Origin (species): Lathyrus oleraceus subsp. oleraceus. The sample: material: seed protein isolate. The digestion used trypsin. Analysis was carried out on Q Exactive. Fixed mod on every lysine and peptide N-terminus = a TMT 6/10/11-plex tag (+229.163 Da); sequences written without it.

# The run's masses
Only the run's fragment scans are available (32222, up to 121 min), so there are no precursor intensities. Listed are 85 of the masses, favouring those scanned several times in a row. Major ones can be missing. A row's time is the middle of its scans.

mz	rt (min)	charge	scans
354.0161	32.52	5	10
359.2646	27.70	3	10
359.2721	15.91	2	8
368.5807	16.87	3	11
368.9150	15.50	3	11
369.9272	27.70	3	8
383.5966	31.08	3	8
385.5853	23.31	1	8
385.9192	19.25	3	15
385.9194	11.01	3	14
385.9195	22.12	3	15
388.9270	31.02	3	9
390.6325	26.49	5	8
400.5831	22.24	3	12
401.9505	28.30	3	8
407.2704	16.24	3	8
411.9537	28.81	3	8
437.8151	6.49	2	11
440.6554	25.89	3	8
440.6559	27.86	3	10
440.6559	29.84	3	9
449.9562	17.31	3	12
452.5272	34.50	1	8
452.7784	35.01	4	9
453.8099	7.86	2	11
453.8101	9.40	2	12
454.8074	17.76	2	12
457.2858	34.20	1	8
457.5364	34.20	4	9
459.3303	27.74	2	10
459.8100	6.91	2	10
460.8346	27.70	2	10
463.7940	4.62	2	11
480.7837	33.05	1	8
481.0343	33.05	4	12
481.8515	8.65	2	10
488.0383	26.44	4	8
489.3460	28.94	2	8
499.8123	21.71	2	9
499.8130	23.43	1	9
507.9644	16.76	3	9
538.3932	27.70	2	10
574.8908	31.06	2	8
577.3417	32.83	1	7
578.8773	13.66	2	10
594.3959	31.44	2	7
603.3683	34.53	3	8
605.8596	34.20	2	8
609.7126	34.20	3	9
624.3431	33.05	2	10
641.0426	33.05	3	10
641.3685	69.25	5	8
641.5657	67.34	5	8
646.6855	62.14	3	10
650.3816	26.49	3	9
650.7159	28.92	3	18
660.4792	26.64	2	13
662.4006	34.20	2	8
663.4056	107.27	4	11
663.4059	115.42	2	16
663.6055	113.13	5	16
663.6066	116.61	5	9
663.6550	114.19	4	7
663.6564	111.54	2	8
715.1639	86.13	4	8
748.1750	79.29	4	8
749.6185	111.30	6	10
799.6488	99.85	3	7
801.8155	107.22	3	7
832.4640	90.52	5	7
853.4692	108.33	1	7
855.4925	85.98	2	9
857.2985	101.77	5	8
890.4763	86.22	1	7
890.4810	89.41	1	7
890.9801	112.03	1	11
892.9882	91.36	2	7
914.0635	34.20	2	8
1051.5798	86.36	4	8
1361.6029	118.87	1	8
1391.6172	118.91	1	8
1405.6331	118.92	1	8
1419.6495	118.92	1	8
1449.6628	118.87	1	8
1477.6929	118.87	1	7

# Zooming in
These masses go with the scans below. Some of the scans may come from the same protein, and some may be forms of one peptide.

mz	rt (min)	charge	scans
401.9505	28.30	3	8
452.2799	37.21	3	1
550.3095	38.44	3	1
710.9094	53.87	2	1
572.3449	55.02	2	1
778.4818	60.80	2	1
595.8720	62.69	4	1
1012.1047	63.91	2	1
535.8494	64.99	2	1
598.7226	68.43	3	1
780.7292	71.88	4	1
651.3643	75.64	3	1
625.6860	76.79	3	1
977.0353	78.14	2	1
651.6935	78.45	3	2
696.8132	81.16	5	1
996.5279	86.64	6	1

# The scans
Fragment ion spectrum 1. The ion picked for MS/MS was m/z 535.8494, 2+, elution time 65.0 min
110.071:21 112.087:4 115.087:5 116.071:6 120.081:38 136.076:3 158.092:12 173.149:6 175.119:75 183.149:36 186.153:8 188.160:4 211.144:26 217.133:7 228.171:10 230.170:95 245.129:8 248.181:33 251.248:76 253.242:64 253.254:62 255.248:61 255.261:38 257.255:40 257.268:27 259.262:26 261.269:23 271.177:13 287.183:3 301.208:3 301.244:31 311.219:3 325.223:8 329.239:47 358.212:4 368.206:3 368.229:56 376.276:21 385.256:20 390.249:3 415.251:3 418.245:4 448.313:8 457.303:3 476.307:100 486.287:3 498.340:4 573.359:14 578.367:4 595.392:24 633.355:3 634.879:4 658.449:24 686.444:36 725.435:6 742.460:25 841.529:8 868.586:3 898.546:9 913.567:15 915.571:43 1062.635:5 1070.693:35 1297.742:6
Ranking:
1. VFPIPLR (99%)
From: Transducin beta-like protein 2 (KIW84_033831, A0A9D4XWY0)
Peak annotations:
y1	175.119
y3	385.256
y4	498.340
y5	595.392
y6	742.460
b1	329.239
b2	476.307
b3	573.359
b4	686.444
y1-NH3	158.092
y2-NH3	271.177
y3-NH3	368.229
y5-NH3	578.367
y6-NH3	725.435
a1	301.244
a2	448.313
a4	658.449
prec	1070.693
int(FPI)	358.212
immonium R-NH3	112.087
immonium F	120.081
intact tag	230.170

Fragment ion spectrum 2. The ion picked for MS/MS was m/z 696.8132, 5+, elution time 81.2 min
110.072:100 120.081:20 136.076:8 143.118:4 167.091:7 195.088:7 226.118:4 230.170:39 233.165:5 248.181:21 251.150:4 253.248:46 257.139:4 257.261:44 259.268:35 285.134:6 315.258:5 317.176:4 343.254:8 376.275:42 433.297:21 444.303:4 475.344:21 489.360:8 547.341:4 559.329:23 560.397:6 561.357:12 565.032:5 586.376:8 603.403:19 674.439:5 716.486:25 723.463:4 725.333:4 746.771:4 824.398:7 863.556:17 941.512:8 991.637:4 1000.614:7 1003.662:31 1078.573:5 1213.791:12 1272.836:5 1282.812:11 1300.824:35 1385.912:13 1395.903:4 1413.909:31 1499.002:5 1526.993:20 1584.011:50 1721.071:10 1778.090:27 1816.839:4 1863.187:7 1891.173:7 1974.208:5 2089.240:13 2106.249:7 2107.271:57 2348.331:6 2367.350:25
Ranking:
1. ITTTKPLSLLGHGITDMEIHFLQVK (99%)
From: Chalcone-flavonone isomerase family protein (KIW84_052157, A0A9D5AEJ6)
Peak annotations:
y1	376.275
y2	475.344
y3	603.403
y4	716.486
y5	863.556
y6	1000.614
b1	343.254
b2	444.303
b5	1003.662
b7	1213.791
b8	1300.824
b9	1413.909
b10	1526.993
b11	1584.011
b12	1721.071
b13	1778.090
b14	1891.173
b16	2107.271
b17(3+)	746.771
b18	2367.350
y3-NH3	586.376
b8-H2O	1282.812
b9-H2O	1395.903
b15-H2O	1974.208
b16-H2O	2089.240
a1	315.258
a8	1272.836
a9	1385.912
a10	1499.002
a14	1863.187
int(GH-CO)	167.091
int(GH)	195.088
int(IH)	251.150
int(HF-CO)	257.139
int(HF)	285.134
immonium H	110.072
immonium F	120.081
intact tag	230.170

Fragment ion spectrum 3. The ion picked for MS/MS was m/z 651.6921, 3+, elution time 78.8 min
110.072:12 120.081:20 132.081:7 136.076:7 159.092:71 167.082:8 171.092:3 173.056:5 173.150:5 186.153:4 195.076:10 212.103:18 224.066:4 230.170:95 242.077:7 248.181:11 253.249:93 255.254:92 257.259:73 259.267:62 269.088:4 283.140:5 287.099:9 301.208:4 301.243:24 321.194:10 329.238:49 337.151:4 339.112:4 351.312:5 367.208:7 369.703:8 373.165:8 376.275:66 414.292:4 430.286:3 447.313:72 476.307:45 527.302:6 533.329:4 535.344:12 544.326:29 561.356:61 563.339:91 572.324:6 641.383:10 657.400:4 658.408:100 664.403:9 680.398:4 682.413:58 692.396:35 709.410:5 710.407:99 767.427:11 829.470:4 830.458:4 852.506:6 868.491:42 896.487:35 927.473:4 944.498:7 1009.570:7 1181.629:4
Ranking:
1. VFSFWLN(+0.98)GNPNAK (80%)
2. VFSFWLNGN(+0.98)PNAK (10%)
These differ only in where the modification sits.
From: Aspartic proteinase (KIW84_030721, A0A9D4XQI1)
Peak annotations, taking the likeliest candidate:
y1	376.275
y2	447.313
y3	561.356
y4	658.408
y6	829.470
y7	944.498
b1	329.238
b2	476.307
b3	563.339
b4	710.407
b5	896.487
b6	1009.570
b8	1181.629
y2-NH3	430.286
y3-NH3	544.326
y4-NH3	641.383
y4-NH3(2+)	321.194
y7-NH3	927.473
b4-H2O	692.396
a1	301.243
a3	535.344
a4	682.413
a5	868.491
int(N(+0.98)G)	173.056
int(NP)	212.103
int(PNA)	283.140
int(N(+0.98)GN)	287.099
immonium F	120.081
immonium W	159.092
intact tag	230.170

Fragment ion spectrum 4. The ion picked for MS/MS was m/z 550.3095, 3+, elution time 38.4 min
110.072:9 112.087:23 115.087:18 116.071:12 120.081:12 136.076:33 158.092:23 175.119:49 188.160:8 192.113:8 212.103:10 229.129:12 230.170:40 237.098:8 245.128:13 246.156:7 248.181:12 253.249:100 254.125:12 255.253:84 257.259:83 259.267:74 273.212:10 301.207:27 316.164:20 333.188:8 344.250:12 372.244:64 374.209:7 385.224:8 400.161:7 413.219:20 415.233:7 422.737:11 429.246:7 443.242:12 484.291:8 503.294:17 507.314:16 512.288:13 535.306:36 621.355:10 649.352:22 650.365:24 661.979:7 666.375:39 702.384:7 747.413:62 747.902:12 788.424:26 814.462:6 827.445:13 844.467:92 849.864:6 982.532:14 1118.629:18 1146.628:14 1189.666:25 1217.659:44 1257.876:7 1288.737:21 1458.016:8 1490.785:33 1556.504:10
Ranking:
1. AAYNRPPFAVSAR (99%)
From: cytokinin dehydrogenase (KIW84_050497, A0A9D5ACI4)
Peak annotations:
y1	175.119
y2	246.156
y3	333.188
y5	503.294
y6	650.365
y7	747.413
y7(2+)	374.209
y8	844.467
y8(2+)	422.737
b1	301.207
b2	372.244
b3	535.306
b4	649.352
b8	1146.628
b9	1217.659
b11(2+)	702.384
y1-NH3	158.092
y2-NH3	229.129
y3-NH3	316.164
y4-NH3	415.233
y8-NH3	827.445
b5-NH3	788.424
b6-NH3(2+)	443.242
b7-NH3	982.532
a1	273.212
a2	344.250
a3	507.314
a4	621.355
a8	1118.629
a9	1189.666
int(PF)	245.128
int(PPFA)	413.219
int(PPFAV)	512.288
immonium R-NH3	112.087
immonium F	120.081
immonium Y	136.076
intact tag	230.170

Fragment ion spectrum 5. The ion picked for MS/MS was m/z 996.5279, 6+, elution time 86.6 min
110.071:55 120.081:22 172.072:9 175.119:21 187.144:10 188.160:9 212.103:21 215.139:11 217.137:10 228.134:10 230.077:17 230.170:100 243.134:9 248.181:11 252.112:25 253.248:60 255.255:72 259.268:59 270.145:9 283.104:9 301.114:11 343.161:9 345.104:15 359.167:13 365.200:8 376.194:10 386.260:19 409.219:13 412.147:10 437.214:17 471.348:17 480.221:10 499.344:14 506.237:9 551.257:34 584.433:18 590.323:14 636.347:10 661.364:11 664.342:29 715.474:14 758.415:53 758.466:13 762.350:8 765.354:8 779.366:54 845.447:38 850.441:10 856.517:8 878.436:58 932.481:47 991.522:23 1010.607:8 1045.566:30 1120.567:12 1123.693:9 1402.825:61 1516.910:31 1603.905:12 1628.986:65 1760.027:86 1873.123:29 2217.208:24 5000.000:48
Ranking: none found

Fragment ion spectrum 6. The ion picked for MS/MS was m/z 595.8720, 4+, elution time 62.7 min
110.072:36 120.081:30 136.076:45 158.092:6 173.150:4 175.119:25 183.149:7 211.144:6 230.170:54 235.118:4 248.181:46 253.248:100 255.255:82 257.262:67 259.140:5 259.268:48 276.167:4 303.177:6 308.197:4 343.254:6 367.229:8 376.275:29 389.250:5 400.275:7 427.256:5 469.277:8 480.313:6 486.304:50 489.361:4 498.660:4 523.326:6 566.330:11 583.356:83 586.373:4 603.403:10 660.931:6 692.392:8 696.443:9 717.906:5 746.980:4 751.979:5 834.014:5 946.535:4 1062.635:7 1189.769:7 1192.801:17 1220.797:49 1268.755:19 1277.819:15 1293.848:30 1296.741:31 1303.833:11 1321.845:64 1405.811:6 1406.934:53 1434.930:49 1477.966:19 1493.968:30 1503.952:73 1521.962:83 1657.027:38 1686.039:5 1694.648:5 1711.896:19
Ranking:
1. KKFETLSYLPPLTR (99%)
From: Ribulose bisphosphate carboxylase small subunit, chloroplastic 3 (RBCS.3A, P07689) (or a close relative)
Peak annotations:
y1	175.119
y2	276.167
y3	389.250
y4	486.304
y5	583.356
y6	696.443
y8	946.535
b4	1220.797
b5	1321.845
b6	1434.930
b7	1521.962
y1-NH3	158.092
y2-NH3	259.140
y4-NH3	469.277
y5-NH3	566.330
b5-H2O	1303.833
b7-H2O	1503.952
b8-H2O(2+)	834.014
a4	1192.801
a5	1293.848
a6	1406.934
a7	1493.968
int(LP-CO)	183.149
int(LP)	211.144
int(LPP)	308.197
immonium F	120.081
immonium Y	136.076
intact tag	230.170

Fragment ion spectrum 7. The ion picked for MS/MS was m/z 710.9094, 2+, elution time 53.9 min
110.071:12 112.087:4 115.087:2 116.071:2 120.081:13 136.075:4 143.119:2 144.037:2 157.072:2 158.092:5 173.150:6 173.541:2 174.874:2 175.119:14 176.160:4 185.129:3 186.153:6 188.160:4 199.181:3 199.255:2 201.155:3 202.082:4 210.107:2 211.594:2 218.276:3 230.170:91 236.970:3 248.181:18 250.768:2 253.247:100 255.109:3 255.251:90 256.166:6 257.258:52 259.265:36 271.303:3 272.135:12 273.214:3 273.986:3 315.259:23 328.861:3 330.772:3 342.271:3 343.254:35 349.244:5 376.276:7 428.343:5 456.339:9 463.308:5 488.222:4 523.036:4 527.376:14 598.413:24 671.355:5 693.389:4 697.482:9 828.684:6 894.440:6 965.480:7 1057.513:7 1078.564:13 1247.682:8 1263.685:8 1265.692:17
Ranking:
1. IIAAVNSSFNR (85%)
From: Proteasome activator subunit 4 (KIW84_054632, A0A9D4WVV0)
Peak annotations:
y1	175.119
y8	894.440
y9	965.480
y10	1078.564
b1	343.254
b2	456.339
b3	527.376
b4	598.413
b5	697.482
y1-NH3	158.092
y2-NH3	272.135
a1	315.259
a2	428.343
int(IAA)	256.166
immonium R-NH3	112.087
immonium F	120.081
intact tag	230.170

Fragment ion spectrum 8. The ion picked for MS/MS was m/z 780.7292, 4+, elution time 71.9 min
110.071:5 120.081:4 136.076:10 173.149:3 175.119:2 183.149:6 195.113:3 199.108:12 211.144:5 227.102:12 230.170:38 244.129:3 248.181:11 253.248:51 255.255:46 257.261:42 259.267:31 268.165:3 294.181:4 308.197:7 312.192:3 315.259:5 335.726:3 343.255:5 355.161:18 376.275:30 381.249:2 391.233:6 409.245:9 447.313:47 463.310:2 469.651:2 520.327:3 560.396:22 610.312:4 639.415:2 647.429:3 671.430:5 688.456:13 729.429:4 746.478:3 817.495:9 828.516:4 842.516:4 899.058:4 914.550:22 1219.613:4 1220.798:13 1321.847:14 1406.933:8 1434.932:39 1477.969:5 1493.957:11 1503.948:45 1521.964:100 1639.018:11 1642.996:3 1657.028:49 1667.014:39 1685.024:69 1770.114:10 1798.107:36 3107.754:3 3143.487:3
Ranking:
1. KKFETLSYLPPLTPEQLAK (99%)
From: a variant or close relative of Ribulose bisphosphate carboxylase small subunit, chloroplastic 3 (RBCS.3A, P07689)
Peak annotations:
y1	376.275
y2	447.313
y3	560.396
y4	688.456
y5	817.495
y6	914.550
b4	1220.798
b5	1321.847
b6	1434.932
b7	1521.964
b8	1685.024
b9	1798.107
y4-NH3	671.430
b7-H2O	1503.948
b8-H2O	1667.014
a6	1406.933
a7	1493.957
a8	1657.028
a9	1770.114
int(LP-CO)	183.149
int(PP)	195.113
int(TP)	199.108
int(LP)	211.144
int(PE)	227.102
int(PLT-H2O)	294.181
int(LPP)	308.197
int(PLT)	312.192
int(PEQ)	355.161
int(PPLT)	409.245
immonium F	120.081
immonium Y	136.076
intact tag	230.170

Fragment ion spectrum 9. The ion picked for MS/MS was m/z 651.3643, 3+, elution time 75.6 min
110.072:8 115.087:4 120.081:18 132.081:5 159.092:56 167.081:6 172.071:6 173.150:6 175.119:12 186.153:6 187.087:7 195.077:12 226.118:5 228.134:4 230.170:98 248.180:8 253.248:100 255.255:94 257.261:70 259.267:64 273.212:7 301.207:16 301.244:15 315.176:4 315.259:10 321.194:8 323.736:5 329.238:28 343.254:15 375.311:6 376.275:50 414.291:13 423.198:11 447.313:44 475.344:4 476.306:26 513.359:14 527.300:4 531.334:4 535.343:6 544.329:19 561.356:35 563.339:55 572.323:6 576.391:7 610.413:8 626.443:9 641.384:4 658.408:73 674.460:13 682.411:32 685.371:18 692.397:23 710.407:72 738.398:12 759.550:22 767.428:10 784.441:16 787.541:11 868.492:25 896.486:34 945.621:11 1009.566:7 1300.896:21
Ranking:
1. VFSFWLNGNPNAK (99%)
From: Aspartic proteinase (KIW84_030721, A0A9D4XQI1)
Peak annotations:
y1	376.275
y2	447.313
y3	561.356
y4	658.408
b1	329.238
b2	476.306
b3	563.339
b4	710.407
b5	896.486
b6	1009.566
y3-NH3	544.329
y4-NH3	641.384
y4-NH3(2+)	321.194
b4-H2O	692.397
a1	301.244
a3	535.343
a4	682.411
a5	868.492
int(NG)	172.071
int(LN)	228.134
immonium F	120.081
immonium W	159.092
intact tag	230.170

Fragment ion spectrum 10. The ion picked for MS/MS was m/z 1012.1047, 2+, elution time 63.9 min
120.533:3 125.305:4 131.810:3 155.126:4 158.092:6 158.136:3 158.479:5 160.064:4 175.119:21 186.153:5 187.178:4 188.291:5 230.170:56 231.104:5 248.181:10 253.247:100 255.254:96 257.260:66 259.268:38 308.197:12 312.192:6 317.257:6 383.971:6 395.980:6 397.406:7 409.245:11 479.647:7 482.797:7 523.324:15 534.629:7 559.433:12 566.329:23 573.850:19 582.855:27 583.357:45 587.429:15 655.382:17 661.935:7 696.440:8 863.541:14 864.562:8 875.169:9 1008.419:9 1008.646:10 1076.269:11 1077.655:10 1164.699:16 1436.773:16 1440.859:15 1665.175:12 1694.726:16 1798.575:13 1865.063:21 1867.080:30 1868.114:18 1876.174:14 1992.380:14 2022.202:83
Relative to scan 6, the neutral mass is about 357.26 Da lighter. Recurring here: scan 6's y1, y5 and y6. Shifted by that mass: scan 6's b4 to 863.541 (b3 here), b7 to 1164.699 (b6 here).
Ranking:
1. KFETLSYLPPLTR (99%)
From: Ribulose bisphosphate carboxylase small subunit, chloroplastic 3 (RBCS.3A, P07689) (or a close relative)
Peak annotations:
y1	175.119
y5	583.357
y6	696.440
y12	1436.773
b1	587.429
b3	863.541
b6	1164.699
b6(2+)	582.855
b8	1440.859
y1-NH3	158.092
y5-NH3	566.329
b6-H2O(2+)	573.850
b7-H2O(2+)	655.382
a1	559.433
int(LPP)	308.197
int(PLT)	312.192
int(PPLT)	409.245
intact tag	230.170

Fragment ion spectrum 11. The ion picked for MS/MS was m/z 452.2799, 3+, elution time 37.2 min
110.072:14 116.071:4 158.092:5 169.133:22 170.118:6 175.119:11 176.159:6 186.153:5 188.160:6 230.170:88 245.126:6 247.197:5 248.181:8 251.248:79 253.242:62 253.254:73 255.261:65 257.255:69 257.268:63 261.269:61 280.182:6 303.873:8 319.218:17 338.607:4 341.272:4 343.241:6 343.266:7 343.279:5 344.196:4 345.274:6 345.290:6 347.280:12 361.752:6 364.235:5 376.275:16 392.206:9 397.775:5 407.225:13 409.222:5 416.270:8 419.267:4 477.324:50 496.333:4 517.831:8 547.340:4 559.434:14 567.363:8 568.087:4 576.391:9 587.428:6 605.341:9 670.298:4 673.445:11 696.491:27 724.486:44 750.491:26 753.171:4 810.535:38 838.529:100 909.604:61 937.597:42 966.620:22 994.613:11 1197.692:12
Ranking:
1. YKPFVSR (60%)
From: Abscisic acid receptor pyl8 (KIW84_052425, A0A9D4WRQ1), if the peptide is right
Peak annotations:
y1	175.119
y5	605.341
b2	750.491
b4	994.613
b5(2+)	547.340
y1-NH3	158.092
y2-NH3	245.126
y3-NH3	344.196
a4	966.620
intact tag	230.170

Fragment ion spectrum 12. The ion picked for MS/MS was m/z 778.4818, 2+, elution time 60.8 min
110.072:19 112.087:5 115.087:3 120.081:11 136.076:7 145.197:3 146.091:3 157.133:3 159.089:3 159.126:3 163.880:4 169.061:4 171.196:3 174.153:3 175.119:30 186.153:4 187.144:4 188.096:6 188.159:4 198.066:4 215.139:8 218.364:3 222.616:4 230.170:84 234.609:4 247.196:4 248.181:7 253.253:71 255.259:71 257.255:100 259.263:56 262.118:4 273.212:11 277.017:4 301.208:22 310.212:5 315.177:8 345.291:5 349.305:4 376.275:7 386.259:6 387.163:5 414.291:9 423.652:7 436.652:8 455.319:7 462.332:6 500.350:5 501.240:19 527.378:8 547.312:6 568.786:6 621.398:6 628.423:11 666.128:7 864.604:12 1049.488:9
Ranking: no confident match

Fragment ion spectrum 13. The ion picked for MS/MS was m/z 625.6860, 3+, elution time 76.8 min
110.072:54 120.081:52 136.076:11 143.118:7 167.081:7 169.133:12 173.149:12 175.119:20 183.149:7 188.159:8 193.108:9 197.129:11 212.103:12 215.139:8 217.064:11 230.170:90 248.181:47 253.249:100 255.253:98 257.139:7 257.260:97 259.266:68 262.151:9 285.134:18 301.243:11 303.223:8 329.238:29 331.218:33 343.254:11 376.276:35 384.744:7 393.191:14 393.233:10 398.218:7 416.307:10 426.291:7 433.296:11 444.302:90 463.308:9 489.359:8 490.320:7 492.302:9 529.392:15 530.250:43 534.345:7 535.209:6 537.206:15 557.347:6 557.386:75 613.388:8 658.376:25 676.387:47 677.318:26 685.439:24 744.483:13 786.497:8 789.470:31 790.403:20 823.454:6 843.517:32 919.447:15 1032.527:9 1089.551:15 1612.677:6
Ranking:
1. TLIQTGLELFHMSR (99%)
From: Proteasome activator subunit 4 (KIW84_054632, A0A9D4WVV0)
Peak annotations:
y1	175.119
y2	262.151
y3	393.191
y4	530.250
y5	677.318
y6	790.403
y7	919.447
y8	1032.527
y9	1089.551
b1	331.218
b2	444.302
b3	557.386
b4	685.439
b5	786.497
b6	843.517
b2-H2O	426.291
a1	303.223
a2	416.307
a3	529.392
int(LFH)	398.218
immonium H	110.072
immonium F	120.081
intact tag	230.170

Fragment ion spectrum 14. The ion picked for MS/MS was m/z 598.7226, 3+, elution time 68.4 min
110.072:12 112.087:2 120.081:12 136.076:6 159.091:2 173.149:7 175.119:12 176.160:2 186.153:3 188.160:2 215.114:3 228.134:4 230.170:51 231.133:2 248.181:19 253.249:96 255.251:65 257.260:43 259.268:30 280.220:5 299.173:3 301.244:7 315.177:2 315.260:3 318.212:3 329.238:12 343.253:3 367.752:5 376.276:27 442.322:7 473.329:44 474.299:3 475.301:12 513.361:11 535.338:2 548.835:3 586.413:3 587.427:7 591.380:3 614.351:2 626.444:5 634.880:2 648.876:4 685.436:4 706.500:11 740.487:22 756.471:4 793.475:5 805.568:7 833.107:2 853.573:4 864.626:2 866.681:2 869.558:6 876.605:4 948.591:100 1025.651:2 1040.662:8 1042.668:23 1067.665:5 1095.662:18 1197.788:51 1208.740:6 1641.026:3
Ranking:
1. KFVDFIIPK (99%)
From: HVA22-like protein (KIW84_051737, A0A9D4WKT4)
Peak annotations:
y1	376.276
y2	473.329
y3	586.413
b1	587.427
b2(2+)	367.752
b4	948.591
b5	1095.662
b6	1208.740
a2	706.500
a3	805.568
a5	1067.665
immonium F	120.081
intact tag	230.170

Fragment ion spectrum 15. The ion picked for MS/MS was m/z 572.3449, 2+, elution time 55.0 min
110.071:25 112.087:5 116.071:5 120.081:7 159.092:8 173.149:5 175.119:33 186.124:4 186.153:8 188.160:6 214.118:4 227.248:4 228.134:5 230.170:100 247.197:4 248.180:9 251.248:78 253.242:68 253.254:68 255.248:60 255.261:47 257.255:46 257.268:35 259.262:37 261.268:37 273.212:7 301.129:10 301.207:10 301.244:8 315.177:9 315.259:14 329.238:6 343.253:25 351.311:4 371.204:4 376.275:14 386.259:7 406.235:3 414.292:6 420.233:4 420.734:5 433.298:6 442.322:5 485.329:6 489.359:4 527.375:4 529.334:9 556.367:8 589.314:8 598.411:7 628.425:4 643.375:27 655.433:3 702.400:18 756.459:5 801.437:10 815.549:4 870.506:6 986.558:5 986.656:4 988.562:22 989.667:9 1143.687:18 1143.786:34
Ranking:
1. IWNINVR (90%)
From: Transducin beta-like protein 2 (KIW84_033831, A0A9D4XWY0)
Peak annotations:
y1	175.119
y6	801.437
b1	343.253
b2	529.334
b3	643.375
b4	756.459
b5	870.506
y3-NH3	371.204
a1	315.259
prec	1143.687
immonium R-NH3	112.087
immonium W	159.092
intact tag	230.170

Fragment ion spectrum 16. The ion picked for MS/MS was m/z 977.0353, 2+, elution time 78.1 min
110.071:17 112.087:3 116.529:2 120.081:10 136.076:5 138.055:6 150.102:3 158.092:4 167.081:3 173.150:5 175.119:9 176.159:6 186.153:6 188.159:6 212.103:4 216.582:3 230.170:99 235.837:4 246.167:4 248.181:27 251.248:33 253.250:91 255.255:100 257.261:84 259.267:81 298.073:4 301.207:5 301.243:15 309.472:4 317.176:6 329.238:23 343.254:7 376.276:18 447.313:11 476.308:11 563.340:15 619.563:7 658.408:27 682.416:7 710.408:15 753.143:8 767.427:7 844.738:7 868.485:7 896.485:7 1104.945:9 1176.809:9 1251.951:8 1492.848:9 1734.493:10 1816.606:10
Against scan 9, the neutral mass is about 0.98 Da heavier. Shared peaks include that scan's b1, b2, b3, b4, b5, y1, y2 and y4.
Ranking:
1. VFSFWLN(+0.98)GNPNAK (85%)
From: Aspartic proteinase (KIW84_030721, A0A9D4XQI1)
Peak annotations:
y1	376.276
y2	447.313
y4	658.408
b1	329.238
b2	476.308
b3	563.340
b4	710.408
b5	896.485
a1	301.243
a4	682.416
immonium F	120.081
intact tag	230.170

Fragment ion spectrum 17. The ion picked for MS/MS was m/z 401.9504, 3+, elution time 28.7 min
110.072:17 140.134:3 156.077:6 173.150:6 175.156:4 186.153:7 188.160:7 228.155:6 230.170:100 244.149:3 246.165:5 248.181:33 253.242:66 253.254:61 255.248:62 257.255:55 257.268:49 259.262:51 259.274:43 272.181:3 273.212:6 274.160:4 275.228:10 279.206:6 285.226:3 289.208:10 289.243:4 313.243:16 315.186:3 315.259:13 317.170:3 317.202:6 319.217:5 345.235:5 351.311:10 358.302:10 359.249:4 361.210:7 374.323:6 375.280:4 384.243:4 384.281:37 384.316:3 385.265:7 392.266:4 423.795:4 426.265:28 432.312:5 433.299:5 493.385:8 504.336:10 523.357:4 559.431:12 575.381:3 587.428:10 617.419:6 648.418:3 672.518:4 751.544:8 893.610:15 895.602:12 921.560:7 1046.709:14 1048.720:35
Ranking: no confident match

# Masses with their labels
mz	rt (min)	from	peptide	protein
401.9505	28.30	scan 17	unlabelled	-
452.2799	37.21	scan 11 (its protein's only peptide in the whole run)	YKPFVSR (uncertain)	Abscisic acid receptor pyl8 (A0A9D4WRQ1), if the peptide is right (rests on one peptide)
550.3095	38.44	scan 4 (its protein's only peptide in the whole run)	AAYNRPPFAVSAR	cytokinin dehydrogenase (A0A9D5ACI4) (rests on one peptide)
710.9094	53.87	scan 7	IIAAVNSSFNR	Proteasome activator subunit 4 (A0A9D4WVV0)
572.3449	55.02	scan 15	IWNINVR	Transducin beta-like protein 2 (A0A9D4XWY0)
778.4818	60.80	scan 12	unlabelled	-
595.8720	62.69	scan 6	KKFETLSYLPPLTR	RBCS.3A (or a close relative)
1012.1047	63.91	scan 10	KFETLSYLPPLTR	RBCS.3A (or a close relative)
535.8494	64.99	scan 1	VFPIPLR	Transducin beta-like protein 2 (A0A9D4XWY0)
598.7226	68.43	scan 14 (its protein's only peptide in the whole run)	KFVDFIIPK	HVA22-like protein (A0A9D4WKT4) (rests on one peptide)
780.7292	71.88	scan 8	KKFETLSYLPPLTPEQLAK	a variant or close relative of RBCS.3A
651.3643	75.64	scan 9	VFSFWLNGNPNAK	Aspartic proteinase (A0A9D4XQI1)
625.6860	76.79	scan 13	TLIQTGLELFHMSR	Proteasome activator subunit 4 (A0A9D4WVV0)
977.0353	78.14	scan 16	VFSFWLN(+0.98)GNPNAK	Aspartic proteinase (A0A9D4XQI1)
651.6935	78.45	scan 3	VFSFWLN(+0.98)GNPNAK (site uncertain)	Aspartic proteinase (A0A9D4XQI1)
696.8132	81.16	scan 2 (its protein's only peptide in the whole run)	ITTTKPLSLLGHGITDMEIHFLQVK	Chalcone-flavonone isomerase family protein (A0A9D5AEJ6) (rests on one peptide)
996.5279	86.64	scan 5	unlabelled	-

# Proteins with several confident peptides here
- Scans 1 and 15: 2 peptides of Transducin beta-like protein 2 (KIW84_033831, A0A9D4XWY0). These scans cover residues 327-333 and 345-351 of its 438 residues.
- Scans 6, 8 and 10: 3 peptides of Ribulose bisphosphate carboxylase small subunit, chloroplastic 3 (RBCS.3A, P07689) or of its close relatives.
- Scans 7 and 13: 2 peptides of Proteasome activator subunit 4 (KIW84_054632, A0A9D4WVV0). These scans cover residues 26-36 and 69-82 of its 1817 residues.